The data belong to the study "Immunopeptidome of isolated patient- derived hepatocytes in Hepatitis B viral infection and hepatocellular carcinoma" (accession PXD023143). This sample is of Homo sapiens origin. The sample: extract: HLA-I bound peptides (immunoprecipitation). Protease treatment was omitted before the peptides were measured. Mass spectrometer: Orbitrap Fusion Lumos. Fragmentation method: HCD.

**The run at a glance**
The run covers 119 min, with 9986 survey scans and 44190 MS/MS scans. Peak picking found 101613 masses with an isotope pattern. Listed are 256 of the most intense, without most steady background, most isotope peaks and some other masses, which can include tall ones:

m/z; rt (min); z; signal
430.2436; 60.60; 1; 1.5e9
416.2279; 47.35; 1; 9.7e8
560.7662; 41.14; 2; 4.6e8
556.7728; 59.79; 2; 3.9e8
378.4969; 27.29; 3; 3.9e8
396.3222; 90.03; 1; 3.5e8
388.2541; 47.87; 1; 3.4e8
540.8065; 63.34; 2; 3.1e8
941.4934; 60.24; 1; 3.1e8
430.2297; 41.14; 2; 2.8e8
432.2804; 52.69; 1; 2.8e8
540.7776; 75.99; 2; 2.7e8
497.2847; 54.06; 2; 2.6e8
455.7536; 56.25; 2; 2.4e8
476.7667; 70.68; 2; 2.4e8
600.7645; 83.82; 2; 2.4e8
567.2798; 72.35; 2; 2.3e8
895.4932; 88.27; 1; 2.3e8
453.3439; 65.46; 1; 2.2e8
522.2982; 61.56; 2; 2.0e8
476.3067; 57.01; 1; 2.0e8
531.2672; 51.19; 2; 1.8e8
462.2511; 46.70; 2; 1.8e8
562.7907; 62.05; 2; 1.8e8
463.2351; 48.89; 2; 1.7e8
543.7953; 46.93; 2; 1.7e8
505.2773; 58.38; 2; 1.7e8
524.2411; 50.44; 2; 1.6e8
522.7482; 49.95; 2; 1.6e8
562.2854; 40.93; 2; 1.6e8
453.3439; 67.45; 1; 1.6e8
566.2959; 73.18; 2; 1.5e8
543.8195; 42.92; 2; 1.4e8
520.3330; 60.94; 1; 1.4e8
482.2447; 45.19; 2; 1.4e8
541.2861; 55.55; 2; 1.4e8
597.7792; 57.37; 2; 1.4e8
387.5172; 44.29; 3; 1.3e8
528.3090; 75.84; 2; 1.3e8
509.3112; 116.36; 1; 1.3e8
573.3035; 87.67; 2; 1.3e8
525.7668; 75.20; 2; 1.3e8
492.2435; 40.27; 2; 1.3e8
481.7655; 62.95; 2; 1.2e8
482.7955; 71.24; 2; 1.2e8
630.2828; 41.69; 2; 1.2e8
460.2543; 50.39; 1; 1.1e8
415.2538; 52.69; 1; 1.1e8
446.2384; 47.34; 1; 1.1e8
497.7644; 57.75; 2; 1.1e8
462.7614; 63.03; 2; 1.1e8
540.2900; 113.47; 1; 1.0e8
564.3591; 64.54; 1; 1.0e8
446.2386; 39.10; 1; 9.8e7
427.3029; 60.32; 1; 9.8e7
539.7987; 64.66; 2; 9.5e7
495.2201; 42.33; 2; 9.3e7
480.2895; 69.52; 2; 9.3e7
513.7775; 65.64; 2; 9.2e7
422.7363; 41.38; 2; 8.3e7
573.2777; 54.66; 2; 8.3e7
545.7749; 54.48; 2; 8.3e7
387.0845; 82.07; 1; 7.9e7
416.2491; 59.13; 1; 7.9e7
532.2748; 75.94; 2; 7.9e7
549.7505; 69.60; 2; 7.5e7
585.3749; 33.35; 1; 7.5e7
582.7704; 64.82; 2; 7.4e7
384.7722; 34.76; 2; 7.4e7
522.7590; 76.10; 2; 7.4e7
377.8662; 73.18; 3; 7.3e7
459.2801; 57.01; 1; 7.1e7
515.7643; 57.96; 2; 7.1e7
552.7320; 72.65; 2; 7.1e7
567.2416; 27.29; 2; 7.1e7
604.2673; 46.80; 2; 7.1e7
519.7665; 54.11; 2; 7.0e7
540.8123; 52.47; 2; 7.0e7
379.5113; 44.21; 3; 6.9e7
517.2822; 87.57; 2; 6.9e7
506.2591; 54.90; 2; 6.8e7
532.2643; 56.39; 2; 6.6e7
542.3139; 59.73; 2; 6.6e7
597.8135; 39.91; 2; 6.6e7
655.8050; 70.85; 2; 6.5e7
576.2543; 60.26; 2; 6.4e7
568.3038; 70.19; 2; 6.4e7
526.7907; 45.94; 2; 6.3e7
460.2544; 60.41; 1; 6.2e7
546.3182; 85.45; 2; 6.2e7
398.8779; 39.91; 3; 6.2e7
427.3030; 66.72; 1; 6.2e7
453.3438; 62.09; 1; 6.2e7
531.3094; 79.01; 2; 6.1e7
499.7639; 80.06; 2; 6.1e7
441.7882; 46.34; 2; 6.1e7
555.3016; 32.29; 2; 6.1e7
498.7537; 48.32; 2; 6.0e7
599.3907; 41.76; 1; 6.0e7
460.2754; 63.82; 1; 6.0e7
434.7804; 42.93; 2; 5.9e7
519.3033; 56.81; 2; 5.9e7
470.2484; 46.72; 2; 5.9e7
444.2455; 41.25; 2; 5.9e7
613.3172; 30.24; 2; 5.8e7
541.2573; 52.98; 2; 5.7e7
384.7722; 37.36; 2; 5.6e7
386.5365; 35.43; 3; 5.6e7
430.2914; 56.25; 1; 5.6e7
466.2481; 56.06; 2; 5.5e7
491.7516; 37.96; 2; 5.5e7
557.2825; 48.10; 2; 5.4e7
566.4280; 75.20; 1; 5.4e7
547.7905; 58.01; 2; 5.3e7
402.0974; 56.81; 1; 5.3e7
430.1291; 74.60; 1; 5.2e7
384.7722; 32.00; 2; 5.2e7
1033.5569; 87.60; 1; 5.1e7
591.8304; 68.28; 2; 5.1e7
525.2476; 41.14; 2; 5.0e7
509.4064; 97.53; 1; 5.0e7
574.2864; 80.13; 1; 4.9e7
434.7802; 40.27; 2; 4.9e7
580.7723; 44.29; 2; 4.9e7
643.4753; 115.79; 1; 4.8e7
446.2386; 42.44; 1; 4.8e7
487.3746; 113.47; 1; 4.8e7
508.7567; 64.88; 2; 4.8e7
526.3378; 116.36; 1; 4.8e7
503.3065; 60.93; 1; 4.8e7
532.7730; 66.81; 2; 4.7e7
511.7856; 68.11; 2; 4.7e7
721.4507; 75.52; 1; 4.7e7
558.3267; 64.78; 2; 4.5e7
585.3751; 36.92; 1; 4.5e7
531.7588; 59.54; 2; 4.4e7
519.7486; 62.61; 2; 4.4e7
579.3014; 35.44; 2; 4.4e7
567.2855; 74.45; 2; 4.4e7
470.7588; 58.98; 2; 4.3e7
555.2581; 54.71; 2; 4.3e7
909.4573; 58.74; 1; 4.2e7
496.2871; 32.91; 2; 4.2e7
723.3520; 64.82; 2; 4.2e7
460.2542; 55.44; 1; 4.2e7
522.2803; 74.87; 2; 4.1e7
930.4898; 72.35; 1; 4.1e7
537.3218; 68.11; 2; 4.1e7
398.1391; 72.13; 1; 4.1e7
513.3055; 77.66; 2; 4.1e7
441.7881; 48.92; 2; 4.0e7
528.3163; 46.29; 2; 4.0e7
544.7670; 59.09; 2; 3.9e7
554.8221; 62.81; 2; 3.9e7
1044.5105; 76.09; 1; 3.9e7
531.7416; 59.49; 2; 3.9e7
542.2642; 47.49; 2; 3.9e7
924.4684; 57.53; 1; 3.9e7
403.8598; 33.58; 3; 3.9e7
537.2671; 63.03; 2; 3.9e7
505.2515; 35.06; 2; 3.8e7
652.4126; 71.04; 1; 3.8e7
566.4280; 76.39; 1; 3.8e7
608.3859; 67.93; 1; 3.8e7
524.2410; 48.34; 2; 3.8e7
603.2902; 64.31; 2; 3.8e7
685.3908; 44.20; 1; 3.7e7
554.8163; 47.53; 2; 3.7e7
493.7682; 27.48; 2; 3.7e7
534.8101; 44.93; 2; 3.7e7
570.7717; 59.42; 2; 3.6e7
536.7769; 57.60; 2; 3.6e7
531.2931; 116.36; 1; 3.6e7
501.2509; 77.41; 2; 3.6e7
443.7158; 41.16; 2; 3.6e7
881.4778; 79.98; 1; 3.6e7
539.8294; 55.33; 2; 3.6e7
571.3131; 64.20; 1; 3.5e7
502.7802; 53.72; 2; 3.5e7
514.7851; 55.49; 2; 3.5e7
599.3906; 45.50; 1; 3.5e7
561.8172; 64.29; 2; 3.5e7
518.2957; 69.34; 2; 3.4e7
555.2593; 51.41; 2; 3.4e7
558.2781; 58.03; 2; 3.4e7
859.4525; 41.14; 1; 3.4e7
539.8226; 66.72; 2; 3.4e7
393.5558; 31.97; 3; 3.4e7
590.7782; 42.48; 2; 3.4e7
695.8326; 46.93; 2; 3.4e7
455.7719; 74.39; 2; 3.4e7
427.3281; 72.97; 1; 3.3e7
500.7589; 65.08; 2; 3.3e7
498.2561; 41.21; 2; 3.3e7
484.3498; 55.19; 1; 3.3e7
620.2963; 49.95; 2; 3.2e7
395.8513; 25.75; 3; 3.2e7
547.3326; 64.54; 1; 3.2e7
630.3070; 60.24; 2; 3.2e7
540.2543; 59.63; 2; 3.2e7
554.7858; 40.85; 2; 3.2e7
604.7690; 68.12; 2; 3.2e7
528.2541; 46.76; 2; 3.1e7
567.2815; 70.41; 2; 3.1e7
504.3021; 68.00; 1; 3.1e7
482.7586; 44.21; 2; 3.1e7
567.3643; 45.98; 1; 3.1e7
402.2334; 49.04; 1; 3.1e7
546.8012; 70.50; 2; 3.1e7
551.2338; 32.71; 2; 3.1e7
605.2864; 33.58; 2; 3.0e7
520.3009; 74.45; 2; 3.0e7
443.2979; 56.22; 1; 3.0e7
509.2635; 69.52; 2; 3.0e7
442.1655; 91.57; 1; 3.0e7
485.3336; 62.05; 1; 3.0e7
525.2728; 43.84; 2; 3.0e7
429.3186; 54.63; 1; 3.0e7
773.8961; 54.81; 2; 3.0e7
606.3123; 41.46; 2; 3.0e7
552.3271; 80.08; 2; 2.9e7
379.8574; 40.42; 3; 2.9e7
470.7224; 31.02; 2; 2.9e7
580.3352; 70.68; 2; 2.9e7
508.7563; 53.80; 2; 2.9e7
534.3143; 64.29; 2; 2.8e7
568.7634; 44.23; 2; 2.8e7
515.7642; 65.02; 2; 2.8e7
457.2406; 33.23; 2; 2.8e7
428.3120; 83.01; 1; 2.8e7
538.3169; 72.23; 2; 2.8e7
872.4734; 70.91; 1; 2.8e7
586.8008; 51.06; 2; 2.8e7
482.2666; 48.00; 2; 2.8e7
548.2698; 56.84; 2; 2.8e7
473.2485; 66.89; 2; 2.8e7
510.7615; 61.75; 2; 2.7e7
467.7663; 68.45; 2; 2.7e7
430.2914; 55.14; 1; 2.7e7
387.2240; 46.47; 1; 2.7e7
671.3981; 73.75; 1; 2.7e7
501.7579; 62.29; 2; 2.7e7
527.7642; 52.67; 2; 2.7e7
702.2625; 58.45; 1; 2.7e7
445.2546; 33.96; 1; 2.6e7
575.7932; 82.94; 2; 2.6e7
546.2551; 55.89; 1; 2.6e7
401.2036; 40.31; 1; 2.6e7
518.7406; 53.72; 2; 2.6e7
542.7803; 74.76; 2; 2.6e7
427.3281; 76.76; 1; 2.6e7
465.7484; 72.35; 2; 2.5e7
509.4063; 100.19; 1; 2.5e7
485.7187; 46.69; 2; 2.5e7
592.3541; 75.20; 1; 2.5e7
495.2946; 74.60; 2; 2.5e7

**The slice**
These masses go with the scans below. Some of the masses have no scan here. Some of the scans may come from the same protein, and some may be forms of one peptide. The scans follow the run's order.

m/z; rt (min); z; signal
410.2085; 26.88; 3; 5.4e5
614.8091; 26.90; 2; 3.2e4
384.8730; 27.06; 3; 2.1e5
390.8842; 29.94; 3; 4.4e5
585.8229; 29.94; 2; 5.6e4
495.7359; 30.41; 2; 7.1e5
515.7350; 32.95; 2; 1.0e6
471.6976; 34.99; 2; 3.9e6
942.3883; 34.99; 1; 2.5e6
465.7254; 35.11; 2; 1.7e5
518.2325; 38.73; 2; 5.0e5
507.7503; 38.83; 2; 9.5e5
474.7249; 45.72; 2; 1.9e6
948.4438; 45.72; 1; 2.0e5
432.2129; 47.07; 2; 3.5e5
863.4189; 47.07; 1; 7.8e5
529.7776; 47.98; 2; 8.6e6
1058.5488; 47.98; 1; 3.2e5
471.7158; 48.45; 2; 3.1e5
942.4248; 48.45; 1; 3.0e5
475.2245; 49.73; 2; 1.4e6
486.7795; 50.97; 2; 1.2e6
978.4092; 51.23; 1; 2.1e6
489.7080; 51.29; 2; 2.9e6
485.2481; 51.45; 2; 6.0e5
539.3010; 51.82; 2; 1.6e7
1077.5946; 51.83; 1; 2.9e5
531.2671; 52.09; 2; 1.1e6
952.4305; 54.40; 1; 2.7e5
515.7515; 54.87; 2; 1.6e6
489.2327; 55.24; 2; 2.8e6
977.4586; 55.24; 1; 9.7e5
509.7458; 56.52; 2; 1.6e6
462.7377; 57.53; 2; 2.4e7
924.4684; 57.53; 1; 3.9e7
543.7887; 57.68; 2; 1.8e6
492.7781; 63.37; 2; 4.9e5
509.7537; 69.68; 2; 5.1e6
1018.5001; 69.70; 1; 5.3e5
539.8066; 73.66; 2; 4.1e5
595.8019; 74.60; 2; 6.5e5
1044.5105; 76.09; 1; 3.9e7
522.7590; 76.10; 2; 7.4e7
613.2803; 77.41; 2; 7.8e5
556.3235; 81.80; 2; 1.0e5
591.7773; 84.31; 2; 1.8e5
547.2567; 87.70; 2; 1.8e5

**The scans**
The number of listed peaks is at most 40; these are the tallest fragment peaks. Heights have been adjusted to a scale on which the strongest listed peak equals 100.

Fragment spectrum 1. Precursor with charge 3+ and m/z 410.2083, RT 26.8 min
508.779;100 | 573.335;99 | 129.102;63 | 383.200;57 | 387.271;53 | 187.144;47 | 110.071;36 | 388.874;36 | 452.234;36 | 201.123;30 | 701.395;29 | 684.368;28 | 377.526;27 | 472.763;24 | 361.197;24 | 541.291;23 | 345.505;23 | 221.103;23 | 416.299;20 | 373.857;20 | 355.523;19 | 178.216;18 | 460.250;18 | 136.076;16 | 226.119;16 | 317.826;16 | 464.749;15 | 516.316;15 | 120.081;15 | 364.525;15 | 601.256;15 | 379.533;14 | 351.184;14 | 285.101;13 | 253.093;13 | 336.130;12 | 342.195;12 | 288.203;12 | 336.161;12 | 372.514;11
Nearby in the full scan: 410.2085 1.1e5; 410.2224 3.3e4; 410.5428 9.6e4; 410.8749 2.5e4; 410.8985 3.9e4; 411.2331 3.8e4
Ions assigned: 110.071: imm H | 221.103: b2-CH4SO | 285.101: b2 | 288.203: y2 | 336.130: b3-CH4SO | 342.195: y6-H2O++ | 361.197: y9+++ | 387.271: y3 | 388.874: p-CH4SO+++ | 472.763: y8++ | 516.316: y4 | 541.291: y9++ | 573.335: y5 | 684.368: y6-NH3 | 701.395: y6
Match: M[+15.9949]HDKQGEVRL
Match probability: 99%
Other candidates: none in contention

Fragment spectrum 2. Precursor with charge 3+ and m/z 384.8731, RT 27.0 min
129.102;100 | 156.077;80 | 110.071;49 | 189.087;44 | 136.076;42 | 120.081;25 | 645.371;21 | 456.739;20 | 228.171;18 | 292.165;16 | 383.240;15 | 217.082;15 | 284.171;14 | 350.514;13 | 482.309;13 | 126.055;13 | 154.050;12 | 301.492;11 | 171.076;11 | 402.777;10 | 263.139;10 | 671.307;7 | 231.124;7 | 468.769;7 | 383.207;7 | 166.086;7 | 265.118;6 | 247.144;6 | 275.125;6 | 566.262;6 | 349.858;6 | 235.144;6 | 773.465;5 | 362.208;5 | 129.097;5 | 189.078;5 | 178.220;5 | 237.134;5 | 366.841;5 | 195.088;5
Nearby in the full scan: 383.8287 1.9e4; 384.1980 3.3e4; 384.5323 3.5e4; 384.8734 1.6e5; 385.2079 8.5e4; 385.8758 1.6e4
Ions assigned: 110.071: imm H | 136.076: imm Y | 156.077: y1 | 189.087: a2 | 217.082: b2 | 228.171: int(VK) | 235.144: int(YV-CO) | 263.139: int(YV) | 284.171: y2 | 292.165: int(YK) | 362.208: int(YVV) | 383.240: y3 | 468.769: y7++ | 482.309: y4 | 645.371: y5 | 671.307: b5 | 773.465: y6
Match: SEYKYVVKH
Match probability: 99%
Other candidates: none in contention

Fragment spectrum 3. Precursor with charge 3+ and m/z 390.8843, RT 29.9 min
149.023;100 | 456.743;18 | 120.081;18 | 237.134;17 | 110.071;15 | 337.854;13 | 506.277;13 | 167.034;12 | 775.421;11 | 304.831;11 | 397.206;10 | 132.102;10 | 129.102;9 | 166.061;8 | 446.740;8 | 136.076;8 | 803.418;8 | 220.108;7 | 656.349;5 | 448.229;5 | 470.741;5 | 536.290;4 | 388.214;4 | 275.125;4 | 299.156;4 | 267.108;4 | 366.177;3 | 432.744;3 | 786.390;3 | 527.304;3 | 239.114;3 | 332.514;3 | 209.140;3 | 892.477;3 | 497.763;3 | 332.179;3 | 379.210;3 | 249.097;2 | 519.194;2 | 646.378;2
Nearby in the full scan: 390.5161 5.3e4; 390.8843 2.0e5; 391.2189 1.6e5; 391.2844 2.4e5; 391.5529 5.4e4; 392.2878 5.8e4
Ions assigned: 110.071: imm H | 120.081: imm F | 132.102: y1 | 209.140: a2 | 237.134: b2 | 366.177: b3 | 446.740: b8++ | 536.290: y9++ | 892.477: b8
Match: VHEKGRGQFI
Match probability: 99%
Other candidates: none in contention

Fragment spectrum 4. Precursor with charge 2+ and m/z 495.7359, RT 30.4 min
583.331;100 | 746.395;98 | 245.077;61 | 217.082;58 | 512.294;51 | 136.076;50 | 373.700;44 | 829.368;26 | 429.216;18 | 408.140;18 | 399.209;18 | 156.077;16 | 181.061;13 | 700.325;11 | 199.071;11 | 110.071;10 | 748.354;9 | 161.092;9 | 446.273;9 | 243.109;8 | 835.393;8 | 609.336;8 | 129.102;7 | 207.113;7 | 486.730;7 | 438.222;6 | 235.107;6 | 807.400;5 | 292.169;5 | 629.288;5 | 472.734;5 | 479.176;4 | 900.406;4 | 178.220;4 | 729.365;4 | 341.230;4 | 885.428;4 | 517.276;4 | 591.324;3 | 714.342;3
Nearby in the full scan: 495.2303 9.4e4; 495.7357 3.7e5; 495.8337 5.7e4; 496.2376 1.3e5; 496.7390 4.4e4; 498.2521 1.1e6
Ions assigned: 110.071: imm H | 136.076: imm Y | 156.077: y1 | 207.113: int(YA-CO) | 217.082: a2 | 235.107: int(YA) | 243.109: y2 | 245.077: b2 | 292.169: y5++ | 341.230: int(ALR) | 373.700: y6++ | 399.209: y3 | 408.140: b3 | 429.216: y7-H2O++ | 438.222: y7++ | 479.176: b4 | 486.730: p-H2O++ | 512.294: y4 | 583.331: y5 | 729.365: y6-NH3 | 746.395: y6 | 807.400: a7 | 835.393: b7
Match: DEYALRSH
Match probability: 99%
Other candidates: none in contention

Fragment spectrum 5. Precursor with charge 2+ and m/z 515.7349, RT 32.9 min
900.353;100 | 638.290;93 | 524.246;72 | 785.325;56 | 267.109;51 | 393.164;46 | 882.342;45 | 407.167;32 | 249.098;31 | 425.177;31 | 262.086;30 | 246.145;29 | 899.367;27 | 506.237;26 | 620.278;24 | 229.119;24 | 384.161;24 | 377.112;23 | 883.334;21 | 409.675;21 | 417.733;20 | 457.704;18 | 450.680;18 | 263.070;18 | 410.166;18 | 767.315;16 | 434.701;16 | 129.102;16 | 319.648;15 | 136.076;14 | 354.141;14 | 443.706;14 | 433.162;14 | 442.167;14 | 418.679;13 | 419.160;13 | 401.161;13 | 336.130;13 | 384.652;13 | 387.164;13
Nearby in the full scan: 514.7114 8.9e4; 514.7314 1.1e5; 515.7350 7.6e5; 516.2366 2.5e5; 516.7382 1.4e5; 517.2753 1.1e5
Ions assigned: 229.119: y2-NH3 | 246.145: y2 | 249.098: b2-H2O | 262.086: int(NM[+15.9949]) | 267.109: b2 | 319.648: b6++ | 336.130: b3-H2O | 354.141: b3 | 384.161: b7-H2O++ | 384.652: b7-NH3++ | 393.164: b7++ | 407.167: b4-H2O | 425.177: b4 | 506.237: b5-H2O | 524.246: b5 | 620.278: b6-H2O | 638.290: b6 | 767.315: b7-H2O | 785.325: b7 | 882.342: b8-NH3 | 899.367: b8
Match: EHSAVNM[+15.9949]NL
Match probability: 99%
Other candidates: none in contention

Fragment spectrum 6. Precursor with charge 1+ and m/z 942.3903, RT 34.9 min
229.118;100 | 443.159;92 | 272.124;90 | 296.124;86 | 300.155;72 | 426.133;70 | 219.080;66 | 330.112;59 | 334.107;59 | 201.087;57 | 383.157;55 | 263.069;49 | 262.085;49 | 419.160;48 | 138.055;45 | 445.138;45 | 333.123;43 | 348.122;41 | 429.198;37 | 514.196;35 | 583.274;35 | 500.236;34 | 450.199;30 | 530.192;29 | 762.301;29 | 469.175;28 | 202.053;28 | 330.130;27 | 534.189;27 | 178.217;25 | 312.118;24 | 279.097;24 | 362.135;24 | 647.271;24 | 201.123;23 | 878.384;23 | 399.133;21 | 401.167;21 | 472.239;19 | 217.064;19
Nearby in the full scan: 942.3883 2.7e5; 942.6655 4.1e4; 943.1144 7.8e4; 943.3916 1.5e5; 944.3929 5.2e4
Ions assigned: 201.123: a2 | 229.118: b2 | 272.124: int(AEA) | 296.124: y2 | 300.155: b3 | 312.118: int(EAE-H2O) | 330.112: int(EAM[+15.9949]-H2O) | 330.130: int(EAE) | 333.123: int(AM[+15.9949]N) | 348.122: int(EAM[+15.9949]) | 401.167: int(EAEA) | 419.160: int(AEAM[+15.9949]) | 429.198: b4 | 443.159: y3 | 450.199: y4-CH4SO | 472.239: a5 | 500.236: b5 | 514.196: y4 | 583.274: b6-CH4SO | 647.271: b6 | 878.384: p-CH4SO
Match: VEAEAM[+15.9949]NY
Match probability: 99%
Other candidates: none in contention

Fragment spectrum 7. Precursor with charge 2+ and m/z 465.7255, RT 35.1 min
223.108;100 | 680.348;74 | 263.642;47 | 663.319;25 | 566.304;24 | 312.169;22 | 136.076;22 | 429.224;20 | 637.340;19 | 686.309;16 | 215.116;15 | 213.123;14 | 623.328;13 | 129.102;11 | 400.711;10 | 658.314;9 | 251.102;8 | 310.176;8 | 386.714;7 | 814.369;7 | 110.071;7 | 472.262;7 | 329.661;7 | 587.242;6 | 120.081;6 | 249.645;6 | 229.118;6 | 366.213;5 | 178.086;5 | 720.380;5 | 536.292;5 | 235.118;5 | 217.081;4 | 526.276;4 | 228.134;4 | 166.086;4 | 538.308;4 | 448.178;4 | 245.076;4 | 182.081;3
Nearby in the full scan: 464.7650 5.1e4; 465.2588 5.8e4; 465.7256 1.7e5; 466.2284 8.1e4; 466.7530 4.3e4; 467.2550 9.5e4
Ions assigned: none
Match: unidentified

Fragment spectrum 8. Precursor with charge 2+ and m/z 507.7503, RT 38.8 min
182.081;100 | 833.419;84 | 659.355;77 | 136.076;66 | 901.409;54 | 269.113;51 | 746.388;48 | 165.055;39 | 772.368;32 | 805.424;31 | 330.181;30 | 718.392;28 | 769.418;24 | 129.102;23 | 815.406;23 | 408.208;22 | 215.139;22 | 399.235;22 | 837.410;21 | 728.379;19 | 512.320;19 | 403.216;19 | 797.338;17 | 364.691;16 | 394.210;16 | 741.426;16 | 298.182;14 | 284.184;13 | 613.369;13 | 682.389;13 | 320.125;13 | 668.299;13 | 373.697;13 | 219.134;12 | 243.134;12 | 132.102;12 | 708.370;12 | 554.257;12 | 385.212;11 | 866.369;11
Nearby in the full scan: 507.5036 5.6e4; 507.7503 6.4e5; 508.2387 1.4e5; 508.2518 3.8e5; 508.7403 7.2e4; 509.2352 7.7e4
Ions assigned: 136.076: imm Y | 182.081: y1 | 215.139: a2 | 243.134: b2 | 269.113: y2 | 330.181: b5++ | 364.691: b6-H2O++ | 373.697: b6++ | 399.235: b3 | 408.208: b7-H2O++ | 512.320: b4 | 659.355: b5 | 682.389: b6-CH4SO | 708.370: y6-CH4SO | 718.392: a6 | 728.379: b6-H2O | 746.388: b6 | 769.418: b7-CH4SO | 772.368: y6 | 805.424: a7 | 815.406: b7-H2O | 833.419: b7 | 837.410: y7-CH4SO | 901.409: y7
Match: IERIM[+15.9949]SSY
Match probability: 99%
Other candidates: none in contention

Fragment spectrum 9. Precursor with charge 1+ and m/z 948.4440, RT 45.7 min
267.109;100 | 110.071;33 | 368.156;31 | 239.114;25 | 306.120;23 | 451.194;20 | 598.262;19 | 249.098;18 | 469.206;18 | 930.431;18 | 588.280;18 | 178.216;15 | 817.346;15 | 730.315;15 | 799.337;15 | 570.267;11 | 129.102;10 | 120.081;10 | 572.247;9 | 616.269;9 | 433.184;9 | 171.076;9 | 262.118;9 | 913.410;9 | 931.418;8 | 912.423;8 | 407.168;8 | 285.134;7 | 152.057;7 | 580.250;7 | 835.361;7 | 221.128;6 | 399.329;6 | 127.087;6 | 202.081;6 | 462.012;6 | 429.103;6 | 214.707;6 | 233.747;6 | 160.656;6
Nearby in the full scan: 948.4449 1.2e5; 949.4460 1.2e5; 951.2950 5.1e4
Ions assigned: 110.071: imm H | 120.081: imm F | 202.081: int(NS) | 239.114: a2 | 262.118: int(FN) | 267.109: b2 | 368.156: b3 | 451.194: b4-H2O | 469.206: b4 | 588.280: a5 | 598.262: b5-H2O | 616.269: b5 | 730.315: b6 | 799.337: b7-H2O | 817.346: b7 | 930.431: p-H2O | 931.418: p-NH3
Match: HETTFNSI
Match probability: 99%
Other candidates: none in contention

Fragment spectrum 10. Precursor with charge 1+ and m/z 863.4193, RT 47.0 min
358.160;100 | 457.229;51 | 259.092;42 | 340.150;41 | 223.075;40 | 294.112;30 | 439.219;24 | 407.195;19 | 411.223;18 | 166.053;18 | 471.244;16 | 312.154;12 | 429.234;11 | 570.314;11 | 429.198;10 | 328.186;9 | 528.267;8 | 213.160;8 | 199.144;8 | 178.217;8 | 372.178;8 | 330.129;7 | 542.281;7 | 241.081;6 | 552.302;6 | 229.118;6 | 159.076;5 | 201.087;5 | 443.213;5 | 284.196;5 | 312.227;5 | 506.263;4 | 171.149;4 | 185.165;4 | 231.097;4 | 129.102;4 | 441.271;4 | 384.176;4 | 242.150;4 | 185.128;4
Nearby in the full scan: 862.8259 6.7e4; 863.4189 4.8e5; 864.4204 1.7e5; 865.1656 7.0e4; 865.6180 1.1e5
Ions assigned: 159.076: y2-CH4SO | 166.053: y1 | 171.149: int(VV-CO) | 185.128: int(IA) | 185.165: int(VI-CO) | 199.144: int(VV) | 213.160: int(VI) | 223.075: y2 | 229.118: int(EV) | 231.097: a2 | 242.150: int(IAG) | 259.092: b2 | 284.196: int(VIA) | 294.112: y3 | 312.227: int(VVI) | 328.186: int(EVV) | 358.160: b3 | 407.195: y4 | 429.234: a4 | 439.219: b4-H2O | 441.271: int(EVVI) | 457.229: b4 | 506.263: y5 | 552.302: b5-H2O | 570.314: b5
Match: EEVVIAGM[+15.9949]
Match probability: 99%
Other candidates: none in contention

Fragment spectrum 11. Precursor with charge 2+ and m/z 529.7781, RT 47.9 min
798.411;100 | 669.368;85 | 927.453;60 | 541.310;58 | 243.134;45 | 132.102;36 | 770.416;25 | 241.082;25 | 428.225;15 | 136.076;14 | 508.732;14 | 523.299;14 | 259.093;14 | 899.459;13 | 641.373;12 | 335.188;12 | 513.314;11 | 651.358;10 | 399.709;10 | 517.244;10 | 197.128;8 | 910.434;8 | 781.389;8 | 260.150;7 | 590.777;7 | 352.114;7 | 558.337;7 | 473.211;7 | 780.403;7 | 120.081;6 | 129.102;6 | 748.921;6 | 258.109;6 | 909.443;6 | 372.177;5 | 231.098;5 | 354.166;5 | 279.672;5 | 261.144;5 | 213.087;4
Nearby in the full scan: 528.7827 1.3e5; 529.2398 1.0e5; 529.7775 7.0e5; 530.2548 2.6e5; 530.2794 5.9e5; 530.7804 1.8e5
Ions assigned: 132.102: y1 | 231.098: int(EE-CO) | 241.082: int(EE-H2O) | 243.134: y2-H2O | 258.109: int(QE) | 259.093: int(EE) | 261.144: y2 | 335.188: b6++ | 372.177: y3-H2O | 399.709: b7++ | 428.225: b4 | 513.314: a5 | 523.299: b5-H2O | 541.310: b5 | 641.373: a6 | 651.358: b6-H2O | 669.368: b6 | 770.416: a7 | 780.403: b7-H2O | 781.389: b7-NH3 | 798.411: b7 | 899.459: a8 | 909.443: b8-H2O | 910.434: b8-NH3 | 927.453: b8
Match: ERAALQEEL
Match probability: 99%
Other candidates: none in contention

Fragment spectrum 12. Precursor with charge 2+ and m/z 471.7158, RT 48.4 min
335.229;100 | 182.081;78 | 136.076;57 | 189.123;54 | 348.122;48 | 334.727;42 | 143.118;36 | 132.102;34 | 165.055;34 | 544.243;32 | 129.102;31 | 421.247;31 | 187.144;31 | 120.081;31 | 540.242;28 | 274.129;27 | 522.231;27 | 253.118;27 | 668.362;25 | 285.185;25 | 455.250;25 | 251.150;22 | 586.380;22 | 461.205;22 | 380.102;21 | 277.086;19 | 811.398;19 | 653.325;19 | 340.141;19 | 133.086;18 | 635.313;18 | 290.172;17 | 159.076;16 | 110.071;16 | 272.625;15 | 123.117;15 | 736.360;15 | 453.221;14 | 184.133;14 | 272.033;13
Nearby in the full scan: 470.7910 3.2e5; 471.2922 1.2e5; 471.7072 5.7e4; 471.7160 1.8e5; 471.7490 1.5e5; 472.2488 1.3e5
Ions assigned: 136.076: imm Y | 182.081: y1 | 253.118: y2 | 277.086: b2 | 348.122: b3 | 461.205: b4 | 544.243: b5-H2O
Match: M[+15.9949]EALTQAY
Match probability: 99%
Other candidates: none in contention
Looks chimeric with: LHDSSITGI (2+, m/z 471.75): 132.102: y1 | 189.123: y2 | 251.150: b2 | 290.172: y3 | 540.242: b5 | 653.325: b6 | 811.398: b8

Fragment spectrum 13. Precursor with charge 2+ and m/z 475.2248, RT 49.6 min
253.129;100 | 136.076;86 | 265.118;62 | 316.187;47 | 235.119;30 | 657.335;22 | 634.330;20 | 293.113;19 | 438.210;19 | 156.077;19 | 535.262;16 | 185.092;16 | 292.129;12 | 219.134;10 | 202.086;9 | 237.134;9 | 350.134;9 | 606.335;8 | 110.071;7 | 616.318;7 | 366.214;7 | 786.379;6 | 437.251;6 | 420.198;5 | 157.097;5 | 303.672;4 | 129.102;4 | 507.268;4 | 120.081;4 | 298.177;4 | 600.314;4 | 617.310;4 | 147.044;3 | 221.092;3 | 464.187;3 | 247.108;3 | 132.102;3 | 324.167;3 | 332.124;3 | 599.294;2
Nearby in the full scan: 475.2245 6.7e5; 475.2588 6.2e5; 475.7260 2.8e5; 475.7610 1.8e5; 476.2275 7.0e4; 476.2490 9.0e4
Ions assigned: 110.071: imm H | 136.076: imm Y | 156.077: y1 | 221.092: int(GY) | 235.119: y2-H2O | 253.129: y2 | 265.118: a2 | 292.129: int(GYA) | 293.113: b2 | 332.124: b3-H2O | 350.134: b3 | 366.214: y3 | 437.251: y4 | 600.314: y5 | 657.335: y6 | 786.379: y7
Match: YEGYALPH
Match probability: 98%
Other candidates: none in contention

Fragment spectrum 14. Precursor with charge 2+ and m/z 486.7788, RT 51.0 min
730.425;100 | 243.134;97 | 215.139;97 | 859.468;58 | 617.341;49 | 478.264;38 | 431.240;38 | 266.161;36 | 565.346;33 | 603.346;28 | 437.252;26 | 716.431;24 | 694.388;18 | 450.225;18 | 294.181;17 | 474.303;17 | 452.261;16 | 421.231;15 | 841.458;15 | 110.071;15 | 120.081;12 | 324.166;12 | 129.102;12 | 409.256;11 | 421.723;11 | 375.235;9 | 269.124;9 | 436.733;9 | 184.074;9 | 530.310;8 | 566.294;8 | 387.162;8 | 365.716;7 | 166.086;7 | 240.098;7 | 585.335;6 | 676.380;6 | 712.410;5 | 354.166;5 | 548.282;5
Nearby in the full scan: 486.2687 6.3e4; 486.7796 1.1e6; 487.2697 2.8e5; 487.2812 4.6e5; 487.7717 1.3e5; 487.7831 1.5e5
Ions assigned: 110.071: imm H | 120.081: imm F | 166.086: y1 | 215.139: a2 | 243.134: b2 | 266.161: int(HK) | 294.181: y2 | 324.166: int(SVH) | 365.716: y6++ | 421.231: y7-H2O++ | 421.723: y7-NH3++ | 431.240: y3 | 437.252: int(ISVH) | 452.261: int(SVHK) | 478.264: p-NH3++ | 530.310: y4 | 617.341: y5 | 712.410: y6-H2O | 730.425: y6 | 841.458: y7-H2O | 859.468: y7
Match: IEISVHKF
Match probability: 99%
Other candidates: none in contention
Looks chimeric with: QEIEVSRL (2+, m/z 487.27): 375.235: y3 | 474.303: y4 | 603.346: y5 | 716.431: y6

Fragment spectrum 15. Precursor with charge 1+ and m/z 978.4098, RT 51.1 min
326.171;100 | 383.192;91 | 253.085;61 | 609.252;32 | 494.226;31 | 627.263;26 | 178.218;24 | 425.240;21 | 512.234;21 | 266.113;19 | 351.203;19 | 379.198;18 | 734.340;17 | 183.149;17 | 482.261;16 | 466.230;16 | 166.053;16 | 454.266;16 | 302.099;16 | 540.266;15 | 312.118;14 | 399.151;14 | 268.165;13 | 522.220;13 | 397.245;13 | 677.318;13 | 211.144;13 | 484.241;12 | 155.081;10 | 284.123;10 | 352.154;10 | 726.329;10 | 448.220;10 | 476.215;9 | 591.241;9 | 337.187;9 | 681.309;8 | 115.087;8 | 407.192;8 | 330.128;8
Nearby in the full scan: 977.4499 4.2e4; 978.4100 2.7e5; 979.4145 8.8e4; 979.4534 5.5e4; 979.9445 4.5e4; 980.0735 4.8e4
Ions assigned: 166.053: y1 | 253.085: y2 | 266.113: int(EGP-H2O) | 268.165: int(GPL) | 284.123: int(EGP) | 302.099: b3 | 326.171: int(PLD) | 352.154: y3 | 383.192: int(GPLD) | 399.151: b4 | 425.240: int(PLDV) | 484.241: a5 | 494.226: b5-H2O | 512.234: b5 | 609.252: b6-H2O | 627.263: b6 | 677.318: y6 | 726.329: b7 | 734.340: y7
Match: DEGPLDVSM[+15.9949]
Match probability: 99%
Other candidates: none in contention

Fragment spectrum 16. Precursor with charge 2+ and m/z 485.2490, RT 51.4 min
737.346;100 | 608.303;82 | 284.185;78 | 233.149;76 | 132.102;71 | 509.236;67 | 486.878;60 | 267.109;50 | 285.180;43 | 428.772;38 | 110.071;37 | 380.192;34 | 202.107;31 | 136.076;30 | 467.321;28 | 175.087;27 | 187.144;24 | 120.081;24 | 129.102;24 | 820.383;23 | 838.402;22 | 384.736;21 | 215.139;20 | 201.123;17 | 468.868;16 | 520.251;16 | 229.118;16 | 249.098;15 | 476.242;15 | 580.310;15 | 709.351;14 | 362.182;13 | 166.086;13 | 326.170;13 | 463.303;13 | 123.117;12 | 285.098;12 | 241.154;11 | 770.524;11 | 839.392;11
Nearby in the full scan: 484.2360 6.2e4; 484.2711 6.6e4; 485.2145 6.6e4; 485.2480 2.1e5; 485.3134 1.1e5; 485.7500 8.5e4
Ions assigned: 110.071: imm H | 132.102: y1 | 201.123: int(EV-CO) | 215.139: y2-H2O | 229.118: int(EV) | 233.149: y2 | 249.098: b2-H2O | 267.109: b2 | 362.182: b3-H2O | 380.192: b3 | 476.242: p-H2O++ | 509.236: b4 | 580.310: a5 | 608.303: b5 | 709.351: a6 | 737.346: b6 | 820.383: b7-H2O | 838.402: b7
Match: HEIEVETI
Match probability: 99%
Other candidates: none in contention

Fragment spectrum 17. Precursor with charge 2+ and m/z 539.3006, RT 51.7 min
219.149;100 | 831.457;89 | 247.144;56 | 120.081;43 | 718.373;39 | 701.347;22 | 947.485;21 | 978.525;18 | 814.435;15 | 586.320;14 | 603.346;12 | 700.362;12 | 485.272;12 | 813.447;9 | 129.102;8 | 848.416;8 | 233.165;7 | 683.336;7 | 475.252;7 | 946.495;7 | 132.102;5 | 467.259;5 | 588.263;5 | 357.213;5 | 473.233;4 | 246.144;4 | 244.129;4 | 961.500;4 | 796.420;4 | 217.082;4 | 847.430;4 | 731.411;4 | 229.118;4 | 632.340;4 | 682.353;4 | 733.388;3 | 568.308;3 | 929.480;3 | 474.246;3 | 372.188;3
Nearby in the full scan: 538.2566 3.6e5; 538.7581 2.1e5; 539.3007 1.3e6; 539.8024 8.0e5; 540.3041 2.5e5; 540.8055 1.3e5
Ions assigned: 120.081: imm F | 132.102: y1 | 219.149: a2 | 229.118: y2-NH3 | 244.129: int(DK) | 246.144: y2 | 247.144: b2 | 357.213: int(IDK) | 372.188: int(DKQ) | 473.233: int(DKQT) | 475.252: b4 | 485.272: int(IDKQ) | 586.320: b5-NH3 | 603.346: b5 | 700.362: y6-H2O | 701.347: y6-NH3 | 718.373: y6 | 731.411: b6 | 813.447: y7-H2O | 831.457: y7 | 929.480: b8-NH3 | 946.495: b8 | 961.500: y8-NH3 | 978.525: y8
Match: VFIDKQTNL
Match probability: 99%
Other candidates: none in contention

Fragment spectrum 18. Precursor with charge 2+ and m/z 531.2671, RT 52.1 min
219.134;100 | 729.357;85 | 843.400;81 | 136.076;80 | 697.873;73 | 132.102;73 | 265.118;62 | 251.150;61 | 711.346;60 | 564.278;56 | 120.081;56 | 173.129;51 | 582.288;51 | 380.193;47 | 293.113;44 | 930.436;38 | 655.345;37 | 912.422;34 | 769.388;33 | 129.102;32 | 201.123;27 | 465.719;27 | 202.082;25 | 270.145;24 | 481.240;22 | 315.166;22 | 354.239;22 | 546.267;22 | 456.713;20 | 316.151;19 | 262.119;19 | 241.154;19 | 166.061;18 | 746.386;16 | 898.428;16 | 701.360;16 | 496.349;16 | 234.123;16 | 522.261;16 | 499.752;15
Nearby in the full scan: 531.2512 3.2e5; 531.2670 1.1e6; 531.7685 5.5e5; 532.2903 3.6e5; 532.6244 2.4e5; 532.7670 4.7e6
Against scan 9, the neutral mass is about 113.08 Da heavier. Shifted by that mass: scan 9's b2 to 380.193 (b3 here), b3 to 481.240 (b4 here), b4 to 582.288 (b5 here), b5 to 729.357 (b6 here), b6 to 843.400 (b7 here).
Ions assigned: 120.081: imm F | 132.102: y1 | 201.123: y2-H2O | 202.082: int(NS) | 219.134: y2 | 234.123: int(FN-CO) | 251.150: b2 | 262.119: int(FN) | 315.166: y3-H2O | 316.151: y3-NH3 | 380.193: b3 | 456.713: b8-H2O++ | 465.719: b8++ | 481.240: b4 | 522.261: p-H2O++ | 564.278: b5-H2O | 582.288: b5 | 701.360: a6 | 711.346: b6-H2O | 729.357: b6 | 843.400: b7 | 912.422: b8-H2O | 930.436: b8
Match: IHETTFNSI
Match probability: 99%
Other candidates: none in contention

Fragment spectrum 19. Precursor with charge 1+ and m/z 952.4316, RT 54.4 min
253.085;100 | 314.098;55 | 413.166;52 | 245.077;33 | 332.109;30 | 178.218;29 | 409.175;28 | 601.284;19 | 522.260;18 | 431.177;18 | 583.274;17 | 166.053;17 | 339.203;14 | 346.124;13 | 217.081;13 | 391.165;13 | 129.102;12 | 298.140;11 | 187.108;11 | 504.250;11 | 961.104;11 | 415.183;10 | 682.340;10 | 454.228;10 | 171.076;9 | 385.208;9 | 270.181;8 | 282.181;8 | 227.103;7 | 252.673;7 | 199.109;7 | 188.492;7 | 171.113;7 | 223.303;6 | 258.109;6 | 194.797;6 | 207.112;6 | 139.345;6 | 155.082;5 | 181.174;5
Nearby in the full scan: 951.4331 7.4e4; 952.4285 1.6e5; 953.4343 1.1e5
Ions assigned: 166.053: y1 | 171.113: int(LG) | 187.108: int(SV) | 217.081: a2 | 245.077: b2 | 253.085: y2 | 270.181: int(VLG) | 332.109: b3 | 391.165: y4-H2O | 409.175: y4 | 413.166: b4-H2O | 431.177: b4 | 504.250: y5-H2O | 522.260: y5 | 583.274: b6-H2O | 601.284: b6 | 682.340: b7-H2O
Match: DESVLGVSM[+15.9949]
Match probability: 99%
Other candidates: none in contention

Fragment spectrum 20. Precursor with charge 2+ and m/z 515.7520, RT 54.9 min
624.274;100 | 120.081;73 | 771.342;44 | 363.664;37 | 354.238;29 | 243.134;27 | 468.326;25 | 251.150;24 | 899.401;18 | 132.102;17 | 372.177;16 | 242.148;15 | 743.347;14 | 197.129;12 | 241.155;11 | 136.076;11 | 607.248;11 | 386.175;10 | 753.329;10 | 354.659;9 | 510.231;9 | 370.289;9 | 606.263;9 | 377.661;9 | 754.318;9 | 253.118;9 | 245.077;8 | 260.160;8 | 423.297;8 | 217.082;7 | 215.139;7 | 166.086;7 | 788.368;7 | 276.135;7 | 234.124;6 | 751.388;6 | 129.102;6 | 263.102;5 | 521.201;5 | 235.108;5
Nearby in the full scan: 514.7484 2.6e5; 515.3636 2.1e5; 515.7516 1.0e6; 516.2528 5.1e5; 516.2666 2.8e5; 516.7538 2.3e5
Ions assigned: 120.081: imm F | 132.102: y1 | 242.148: y2-H2O | 243.134: y2-NH3 | 251.150: b2 | 260.160: y2 | 276.135: int(FQ) | 377.661: b7-NH3++ | 386.175: b7++ | 510.231: b5 | 606.263: b6-H2O | 607.248: b6-NH3 | 624.274: b6 | 743.347: a7 | 753.329: b7-H2O | 754.318: b7-NH3 | 771.342: b7 | 899.401: b8
Match: LHSGDNFQL
Match probability: 99%
Other candidates: none in contention

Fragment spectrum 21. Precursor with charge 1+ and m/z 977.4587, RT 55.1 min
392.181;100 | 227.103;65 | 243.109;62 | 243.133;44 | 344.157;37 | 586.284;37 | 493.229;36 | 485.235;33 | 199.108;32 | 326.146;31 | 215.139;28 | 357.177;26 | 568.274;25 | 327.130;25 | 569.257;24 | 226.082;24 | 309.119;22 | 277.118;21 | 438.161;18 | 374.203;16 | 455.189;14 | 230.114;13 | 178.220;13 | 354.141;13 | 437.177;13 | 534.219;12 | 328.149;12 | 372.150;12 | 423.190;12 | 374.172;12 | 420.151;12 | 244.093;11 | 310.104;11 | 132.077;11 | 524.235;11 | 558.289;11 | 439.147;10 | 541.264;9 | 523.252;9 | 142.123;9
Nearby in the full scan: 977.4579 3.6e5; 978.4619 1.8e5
Ions assigned: 215.139: a2 | 243.133: b2 | 277.118: y2-H2O | 326.146: int(NQT-H2O) | 328.149: int(TPE) | 344.157: int(NQT) | 354.141: int(ENQ-H2O) | 357.177: b3 | 372.150: int(ENQ) | 374.172: y3-H2O | 392.181: y3 | 485.235: b4 | 493.229: y4 | 558.289: a5 | 568.274: b5-H2O | 569.257: b5-NH3 | 586.284: b5
Match: LENQTPEF
Match probability: 99%
Other candidates: none in contention

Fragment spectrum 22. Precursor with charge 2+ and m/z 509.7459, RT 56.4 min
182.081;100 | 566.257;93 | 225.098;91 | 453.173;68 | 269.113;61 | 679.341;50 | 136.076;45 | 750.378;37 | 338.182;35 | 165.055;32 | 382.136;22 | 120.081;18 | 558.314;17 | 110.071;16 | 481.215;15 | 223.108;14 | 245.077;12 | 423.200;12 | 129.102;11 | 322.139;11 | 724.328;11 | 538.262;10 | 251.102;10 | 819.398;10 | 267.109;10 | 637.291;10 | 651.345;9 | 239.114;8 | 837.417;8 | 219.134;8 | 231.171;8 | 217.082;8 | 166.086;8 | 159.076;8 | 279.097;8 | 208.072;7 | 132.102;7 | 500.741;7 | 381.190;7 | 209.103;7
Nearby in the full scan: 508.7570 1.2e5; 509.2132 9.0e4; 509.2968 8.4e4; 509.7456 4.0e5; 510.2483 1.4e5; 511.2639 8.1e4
Ions assigned: 110.071: imm H | 136.076: imm Y | 159.076: int(AS) | 182.081: y1 | 209.103: int(HA) | 217.082: a2 | 239.114: int(EH-CO) | 245.077: b2 | 251.102: y2-H2O | 267.109: int(EH) | 269.113: y2 | 322.139: y3-H2O | 382.136: b3 | 453.173: b4 | 500.741: p-H2O++ | 538.262: a5 | 566.257: b5 | 651.345: a6 | 679.341: b6 | 750.378: b7 | 819.398: b8-H2O | 837.417: b8
Match: DEHALIASY
Match probability: 99%
Other candidates: none in contention

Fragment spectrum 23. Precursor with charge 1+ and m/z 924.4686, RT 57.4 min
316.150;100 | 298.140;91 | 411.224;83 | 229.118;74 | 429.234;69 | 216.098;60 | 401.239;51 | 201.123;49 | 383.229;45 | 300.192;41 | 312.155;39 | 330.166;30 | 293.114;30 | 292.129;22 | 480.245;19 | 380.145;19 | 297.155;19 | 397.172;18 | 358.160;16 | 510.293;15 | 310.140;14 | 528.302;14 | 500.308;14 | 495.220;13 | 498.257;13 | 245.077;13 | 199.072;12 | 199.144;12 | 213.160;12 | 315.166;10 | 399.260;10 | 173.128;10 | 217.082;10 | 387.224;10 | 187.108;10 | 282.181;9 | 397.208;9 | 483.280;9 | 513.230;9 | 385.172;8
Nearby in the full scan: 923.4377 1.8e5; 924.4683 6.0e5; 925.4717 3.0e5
Ions assigned: 201.123: a2 | 229.118: b2 | 282.181: int(SLV-H2O) | 292.129: y2-H2O | 297.155: int(VSQ-H2O) | 300.192: int(SLV) | 310.140: y2 | 312.155: int(ESL-H2O) | 315.166: int(VSQ) | 316.150: b3 | 330.166: int(ESL) | 387.224: int(SLVS) | 397.172: y3 | 401.239: a4 | 411.224: b4-H2O | 429.234: b4 | 500.308: a5 | 510.293: b5-H2O | 528.302: b5
Match: VESLVSQY
Match probability: 99%
Other candidates: none in contention

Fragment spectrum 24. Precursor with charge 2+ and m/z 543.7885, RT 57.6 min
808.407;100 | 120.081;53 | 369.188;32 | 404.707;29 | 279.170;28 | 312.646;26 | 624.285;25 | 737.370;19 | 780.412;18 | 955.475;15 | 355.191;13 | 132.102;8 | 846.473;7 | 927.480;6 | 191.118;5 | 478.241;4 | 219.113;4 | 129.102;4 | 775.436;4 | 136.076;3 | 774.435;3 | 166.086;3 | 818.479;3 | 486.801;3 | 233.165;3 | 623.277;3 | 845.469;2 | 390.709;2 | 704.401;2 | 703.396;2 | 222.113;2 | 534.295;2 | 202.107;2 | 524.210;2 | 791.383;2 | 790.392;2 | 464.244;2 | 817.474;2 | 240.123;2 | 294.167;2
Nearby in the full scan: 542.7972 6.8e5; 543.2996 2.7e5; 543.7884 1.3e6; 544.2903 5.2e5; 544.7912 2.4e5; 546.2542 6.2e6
Ions assigned: 120.081: imm F | 132.102: y1 | 191.118: int(AF-CO) | 219.113: int(AF) | 279.170: y2 | 294.167: b2 | 312.646: b5++ | 369.188: b6++ | 404.707: b7++ | 478.241: b8++ | 624.285: b5 | 737.370: b6 | 780.412: a7 | 790.392: b7-H2O | 791.383: b7-NH3 | 808.407: b7 | 927.480: a8 | 955.475: b8
Match: RHSQDLAFL
Match probability: 99%
Other candidates: none in contention

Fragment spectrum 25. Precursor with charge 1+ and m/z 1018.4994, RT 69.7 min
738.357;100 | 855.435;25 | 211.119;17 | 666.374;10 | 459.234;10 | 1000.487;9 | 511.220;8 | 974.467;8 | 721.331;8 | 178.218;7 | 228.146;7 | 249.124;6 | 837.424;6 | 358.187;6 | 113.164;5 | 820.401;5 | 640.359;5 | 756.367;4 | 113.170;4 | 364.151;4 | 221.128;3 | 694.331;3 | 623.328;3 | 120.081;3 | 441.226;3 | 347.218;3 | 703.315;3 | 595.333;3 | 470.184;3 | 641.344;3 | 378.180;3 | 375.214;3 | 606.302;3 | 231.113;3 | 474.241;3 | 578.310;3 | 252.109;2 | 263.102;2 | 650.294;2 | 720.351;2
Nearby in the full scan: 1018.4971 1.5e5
Ions assigned: 120.081: imm F | 221.128: int(FT-CO) | 228.146: b2 | 231.113: int(FT-H2O) | 249.124: int(FT) | 263.102: int(FD) | 347.218: a3 | 364.151: int(TFD) | 375.214: b3 | 459.234: b4-NH3 | 511.220: int(FTFD) | 595.333: a5 | 606.302: b5-NH3 | 623.328: b5 | 720.351: b6-H2O | 721.331: b6-NH3 | 738.357: b6 | 820.401: b7-NH3 | 837.424: b7 | 1000.487: p-H2O
Match: ARFTFDVY
Match probability: 99%
Other candidates: none in contention

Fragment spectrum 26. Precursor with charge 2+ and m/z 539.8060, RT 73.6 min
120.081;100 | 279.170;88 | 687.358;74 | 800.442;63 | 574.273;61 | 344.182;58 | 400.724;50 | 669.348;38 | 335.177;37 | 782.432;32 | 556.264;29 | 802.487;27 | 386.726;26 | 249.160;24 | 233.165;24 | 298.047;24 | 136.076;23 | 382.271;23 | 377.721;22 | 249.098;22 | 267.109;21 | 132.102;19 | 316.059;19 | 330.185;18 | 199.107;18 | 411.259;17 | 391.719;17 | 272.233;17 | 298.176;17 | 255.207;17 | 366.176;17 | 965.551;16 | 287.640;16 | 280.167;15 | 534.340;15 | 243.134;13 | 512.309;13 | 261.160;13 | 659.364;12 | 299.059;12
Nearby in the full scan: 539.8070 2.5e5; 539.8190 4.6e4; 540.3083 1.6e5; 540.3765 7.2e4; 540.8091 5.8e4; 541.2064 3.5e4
Ions assigned: 120.081: imm F | 132.102: y1 | 249.098: b2-H2O | 261.160: y2-H2O | 267.109: b2 | 279.170: y2 | 287.640: b5++ | 335.177: b6-H2O++ | 344.182: b6++ | 366.176: b3 | 391.719: b7-H2O++ | 400.724: b7++ | 556.264: b5-H2O | 574.273: b5 | 659.364: a6 | 669.348: b6-H2O | 687.358: b6 | 782.432: b7-H2O | 800.442: b7
Match: EHVAHLLFL
Match probability: 99%
Other candidates: none in contention

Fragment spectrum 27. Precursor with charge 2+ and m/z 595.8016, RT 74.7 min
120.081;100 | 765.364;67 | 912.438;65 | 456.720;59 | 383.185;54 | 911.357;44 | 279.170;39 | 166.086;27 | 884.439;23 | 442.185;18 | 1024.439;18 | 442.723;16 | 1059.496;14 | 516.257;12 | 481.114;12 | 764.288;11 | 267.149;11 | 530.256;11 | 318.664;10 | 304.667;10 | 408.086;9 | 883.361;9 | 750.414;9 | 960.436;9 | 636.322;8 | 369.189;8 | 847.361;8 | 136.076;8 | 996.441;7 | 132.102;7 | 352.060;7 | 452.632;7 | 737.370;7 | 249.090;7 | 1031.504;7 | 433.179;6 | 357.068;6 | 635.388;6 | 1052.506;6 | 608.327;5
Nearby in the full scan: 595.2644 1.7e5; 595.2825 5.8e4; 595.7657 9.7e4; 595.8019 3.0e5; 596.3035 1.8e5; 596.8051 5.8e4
Ions assigned: 120.081: imm F | 132.102: y1 | 279.170: y2 | 318.664: b5++ | 383.185: b6++ | 456.720: b7++ | 530.256: b8++ | 608.327: a5 | 636.322: b5 | 737.370: a6 | 765.364: b6 | 884.439: a7 | 912.438: b7 | 1031.504: a8 | 1059.496: b8
Match: HRDNLEFFL
Match probability: 99%
Other candidates: none in contention

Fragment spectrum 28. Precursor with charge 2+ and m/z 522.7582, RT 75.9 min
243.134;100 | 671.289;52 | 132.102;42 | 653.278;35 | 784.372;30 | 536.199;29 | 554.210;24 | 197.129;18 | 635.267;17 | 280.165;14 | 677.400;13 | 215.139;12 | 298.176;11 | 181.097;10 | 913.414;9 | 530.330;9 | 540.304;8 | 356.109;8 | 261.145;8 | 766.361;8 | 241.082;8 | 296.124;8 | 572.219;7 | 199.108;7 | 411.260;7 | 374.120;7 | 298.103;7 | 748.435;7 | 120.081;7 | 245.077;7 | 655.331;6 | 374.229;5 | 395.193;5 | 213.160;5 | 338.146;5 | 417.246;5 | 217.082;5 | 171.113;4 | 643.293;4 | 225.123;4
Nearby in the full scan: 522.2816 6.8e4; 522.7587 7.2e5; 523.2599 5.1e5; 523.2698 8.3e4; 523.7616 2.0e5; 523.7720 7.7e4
Ions assigned: 132.102: y1 | 171.113: int(PT-CO) | 181.097: int(PT-H2O) | 199.108: int(PT) | 213.160: int(VL) | 217.082: int(ED-CO) | 241.082: b2-H2O | 243.134: y2-H2O | 245.077: int(ED) | 261.145: y2 | 280.165: int(PTV-H2O) | 298.176: int(PTV) | 356.109: b3-H2O | 374.120: b3 | 374.229: y3 | 411.260: int(PTVL) | 540.304: int(PTVLE) | 554.210: b5-H2O | 572.219: b5 | 643.293: a6 | 653.278: b6-H2O | 671.289: b6 | 766.361: b7-H2O | 784.372: b7 | 913.414: b8
Match: EEDPTVLEL
Match probability: 95%
Other candidates: none in contention

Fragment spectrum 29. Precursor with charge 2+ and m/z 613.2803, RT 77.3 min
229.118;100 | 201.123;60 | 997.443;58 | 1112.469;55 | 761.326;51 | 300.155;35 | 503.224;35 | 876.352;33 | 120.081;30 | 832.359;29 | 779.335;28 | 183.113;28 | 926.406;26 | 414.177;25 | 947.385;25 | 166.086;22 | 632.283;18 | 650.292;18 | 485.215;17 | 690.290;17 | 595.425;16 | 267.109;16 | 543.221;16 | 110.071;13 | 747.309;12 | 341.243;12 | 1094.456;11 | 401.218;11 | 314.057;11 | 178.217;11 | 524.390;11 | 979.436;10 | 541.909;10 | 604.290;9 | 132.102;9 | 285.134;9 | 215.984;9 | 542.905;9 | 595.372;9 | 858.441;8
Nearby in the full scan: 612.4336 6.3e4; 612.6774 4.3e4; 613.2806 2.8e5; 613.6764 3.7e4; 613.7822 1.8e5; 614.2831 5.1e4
Ions assigned: 110.071: imm H | 120.081: imm F | 166.086: y1 | 201.123: a2 | 229.118: b2 | 267.109: int(HE) | 285.134: int(FH) | 300.155: b3 | 414.177: int(EFH) | 485.215: y4-H2O | 503.224: y4 | 543.221: int(EFHE) | 632.283: y5-H2O | 650.292: y5 | 761.326: y6-H2O | 779.335: y6 | 926.406: y7 | 979.436: y8-H2O | 997.443: y8 | 1094.456: y9-H2O | 1112.469: y9
Match: IDAFEFHEAF
Match probability: 99%
Other candidates: none in contention

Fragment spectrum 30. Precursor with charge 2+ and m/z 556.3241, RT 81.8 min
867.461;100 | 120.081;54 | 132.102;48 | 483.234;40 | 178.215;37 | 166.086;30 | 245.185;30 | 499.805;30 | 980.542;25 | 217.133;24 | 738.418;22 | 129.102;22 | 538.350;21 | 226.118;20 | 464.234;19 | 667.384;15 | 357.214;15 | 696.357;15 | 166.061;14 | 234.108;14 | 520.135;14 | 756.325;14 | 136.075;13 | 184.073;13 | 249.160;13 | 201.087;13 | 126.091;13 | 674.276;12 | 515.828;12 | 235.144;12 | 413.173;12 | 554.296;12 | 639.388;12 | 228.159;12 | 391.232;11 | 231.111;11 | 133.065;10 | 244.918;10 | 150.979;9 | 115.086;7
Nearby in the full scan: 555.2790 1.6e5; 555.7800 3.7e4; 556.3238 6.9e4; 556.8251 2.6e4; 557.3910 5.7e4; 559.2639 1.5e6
Ions assigned: 132.102: y1 | 136.075: imm Y | 245.185: y2 | 391.232: b3 | 554.296: b4 | 639.388: a5 | 667.384: b5 | 738.418: b6 | 867.461: b7 | 980.542: b8
Match: KYVYIAELL
Match probability: 99%
Other candidates: none in contention

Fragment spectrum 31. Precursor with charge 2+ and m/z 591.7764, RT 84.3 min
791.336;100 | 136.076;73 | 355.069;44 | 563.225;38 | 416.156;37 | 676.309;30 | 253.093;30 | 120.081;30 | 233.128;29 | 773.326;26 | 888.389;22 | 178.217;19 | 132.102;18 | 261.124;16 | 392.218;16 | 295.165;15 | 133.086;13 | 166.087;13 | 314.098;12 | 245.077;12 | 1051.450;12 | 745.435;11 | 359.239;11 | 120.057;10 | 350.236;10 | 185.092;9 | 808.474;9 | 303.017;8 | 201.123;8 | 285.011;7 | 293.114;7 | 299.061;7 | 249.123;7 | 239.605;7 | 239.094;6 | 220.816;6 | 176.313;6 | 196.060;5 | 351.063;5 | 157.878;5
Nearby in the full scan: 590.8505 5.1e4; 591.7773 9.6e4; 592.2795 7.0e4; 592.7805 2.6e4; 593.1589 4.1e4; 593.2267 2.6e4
Ions assigned: 120.081: imm F | 132.102: y1 | 136.076: imm Y | 233.128: int(PY-CO) | 253.093: b2 | 261.124: int(PY) | 295.165: y2 | 392.218: y3 | 416.156: b3 | 563.225: b4 | 676.309: b5 | 773.326: b6-H2O | 791.336: b6 | 888.389: b7 | 1051.450: b8
Match: DHYFLDPYL
Match probability: 99%
Other candidates: none in contention

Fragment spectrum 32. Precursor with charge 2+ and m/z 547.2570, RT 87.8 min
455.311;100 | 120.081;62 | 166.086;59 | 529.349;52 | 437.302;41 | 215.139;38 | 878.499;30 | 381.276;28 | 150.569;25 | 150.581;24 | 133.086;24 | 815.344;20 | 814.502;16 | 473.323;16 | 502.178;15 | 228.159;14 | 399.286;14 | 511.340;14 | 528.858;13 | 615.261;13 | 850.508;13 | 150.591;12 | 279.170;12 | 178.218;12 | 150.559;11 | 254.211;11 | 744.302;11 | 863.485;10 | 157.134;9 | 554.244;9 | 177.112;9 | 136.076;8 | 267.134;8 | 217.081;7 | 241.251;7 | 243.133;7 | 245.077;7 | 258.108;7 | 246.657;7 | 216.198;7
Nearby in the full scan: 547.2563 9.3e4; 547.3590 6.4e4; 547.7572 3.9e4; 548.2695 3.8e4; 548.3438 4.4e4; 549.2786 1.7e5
Ions assigned: 120.081: imm F | 166.086: y1 | 217.081: a2 | 245.077: b2 | 279.170: y2 | 502.178: b4 | 615.261: b5 | 744.302: b6 | 815.344: b7
Match: DEQELEALF
Match probability: 99%
Other candidates: none in contention

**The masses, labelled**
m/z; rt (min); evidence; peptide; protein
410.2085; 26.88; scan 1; M[+15.9949]HDKQGEVRL; STAG2
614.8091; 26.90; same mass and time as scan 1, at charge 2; M[+15.9949]HDKQGEVRL; STAG2
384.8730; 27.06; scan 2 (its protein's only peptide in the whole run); SEYKYVVKH; PTPRJ (rests on one peptide)
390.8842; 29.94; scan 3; VHEKGRGQFI; FBXO11
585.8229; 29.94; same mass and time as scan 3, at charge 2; VHEKGRGQFI; FBXO11
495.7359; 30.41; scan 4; DEYALRSH; HADHB
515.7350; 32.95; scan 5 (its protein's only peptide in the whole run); EHSAVNM[+15.9949]NL; POLR1B (rests on one peptide)
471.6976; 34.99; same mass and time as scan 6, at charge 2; VEAEAM[+15.9949]NY; NPM1
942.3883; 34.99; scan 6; VEAEAM[+15.9949]NY; NPM1
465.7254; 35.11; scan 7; unknown; -
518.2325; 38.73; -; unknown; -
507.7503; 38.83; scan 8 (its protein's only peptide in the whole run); IERIM[+15.9949]SSY; ABCD1 (or a close relative) (rests on one peptide)
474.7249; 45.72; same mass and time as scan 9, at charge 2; HETTFNSI; ACTB (or a close relative)
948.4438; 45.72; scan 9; HETTFNSI; ACTB (or a close relative)
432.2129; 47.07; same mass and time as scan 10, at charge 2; EEVVIAGM[+15.9949]; FASN
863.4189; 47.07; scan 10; EEVVIAGM[+15.9949]; FASN
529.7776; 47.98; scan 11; ERAALQEEL; FASN (or a close relative)
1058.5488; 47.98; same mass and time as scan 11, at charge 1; ERAALQEEL; FASN (or a close relative)
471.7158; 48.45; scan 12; M[+15.9949]EALTQAY; CELF1
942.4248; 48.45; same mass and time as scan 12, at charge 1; M[+15.9949]EALTQAY; CELF1
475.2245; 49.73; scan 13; YEGYALPH; ACTB (or a close relative)
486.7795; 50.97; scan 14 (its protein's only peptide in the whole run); IEISVHKF; RB1 (rests on one peptide)
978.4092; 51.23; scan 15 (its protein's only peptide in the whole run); DEGPLDVSM[+15.9949]; CCDC92 (rests on one peptide)
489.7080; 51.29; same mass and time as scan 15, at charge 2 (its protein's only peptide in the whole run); DEGPLDVSM[+15.9949]; CCDC92 (rests on one peptide)
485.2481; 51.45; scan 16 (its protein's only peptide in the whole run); HEIEVETI; YY1 (rests on one peptide)
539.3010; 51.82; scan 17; VFIDKQTNL; CELF1 (or a close relative)
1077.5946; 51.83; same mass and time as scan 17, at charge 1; VFIDKQTNL; CELF1 (or a close relative)
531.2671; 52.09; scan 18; IHETTFNSI; ACTB (or a close relative)
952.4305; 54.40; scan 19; DESVLGVSM[+15.9949]; STAG2
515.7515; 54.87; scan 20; LHSGDNFQL; OSBPL8
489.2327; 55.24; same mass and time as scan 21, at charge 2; LENQTPEF; FASN
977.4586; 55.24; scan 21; LENQTPEF; FASN
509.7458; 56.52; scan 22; DEHALIASY; DTNB
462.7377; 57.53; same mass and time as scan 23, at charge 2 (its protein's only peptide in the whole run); VESLVSQY; APOA2 (rests on one peptide)
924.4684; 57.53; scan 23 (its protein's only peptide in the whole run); VESLVSQY; APOA2 (rests on one peptide)
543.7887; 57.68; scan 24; RHSQDLAFL; FASN
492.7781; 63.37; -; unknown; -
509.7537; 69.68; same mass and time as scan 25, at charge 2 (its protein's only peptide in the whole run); ARFTFDVY; CIDEB (rests on one peptide)
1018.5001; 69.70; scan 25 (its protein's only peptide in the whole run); ARFTFDVY; CIDEB (rests on one peptide)
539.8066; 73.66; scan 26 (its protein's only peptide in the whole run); EHVAHLLFL; ORM2 (rests on one peptide)
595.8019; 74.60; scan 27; HRDNLEFFL; FASN
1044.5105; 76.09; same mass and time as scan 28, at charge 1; EEDPTVLEL; PON1
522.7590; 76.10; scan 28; EEDPTVLEL; PON1
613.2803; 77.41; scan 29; IDAFEFHEAF; HADHB
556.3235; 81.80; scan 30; KYVYIAELL; PON1
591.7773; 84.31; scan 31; DHYFLDPYL; PON1
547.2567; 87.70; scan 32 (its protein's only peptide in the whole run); DEQELEALF; NUCB1 (or a close relative) (rests on one peptide)

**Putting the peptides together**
- Scans 1 and 19: 2 peptides of Cohesin subunit SA-2 (STAG2, Q8N3U4). These scans cover residues 336-345 and 1222-1230 of its 1231 residues.
- Scans 4 and 29: 2 peptides of Trifunctional enzyme subunit beta, mitochondrial (HADHB, P55084). These scans cover residues 242-249 and 373-382 of its 474 residues.
- Scans 9, 13 and 18: 3 peptides of Actin, cytoplasmic 1 (ACTB, P60709). These scans cover residues 166-173 and 274-282 of its 375 residues. Each could also come from a close relative.
- Scans 10, 11, 21, 24 and 27: 5 peptides of Fatty acid synthase (FASN, P49327). These scans cover residues 2-9, 443-451, 789-797, 1130-1138 and 1980-1987 of its 2511 residues. 1 of the peptides could also come from a close relative.
- Scans 12 and 17: 2 peptides of CUGBP Elav-like family member 1 (CELF1, Q92879). These scans cover residues 356-363 and 432-440 of its 486 residues. 1 of the peptides could also come from a close relative.
- Scans 28, 30 and 31: 3 peptides of Serum paraoxonase/arylesterase 1 (PON1, P27169). These scans cover residues 92-100, 183-191 and 233-241 of its 355 residues.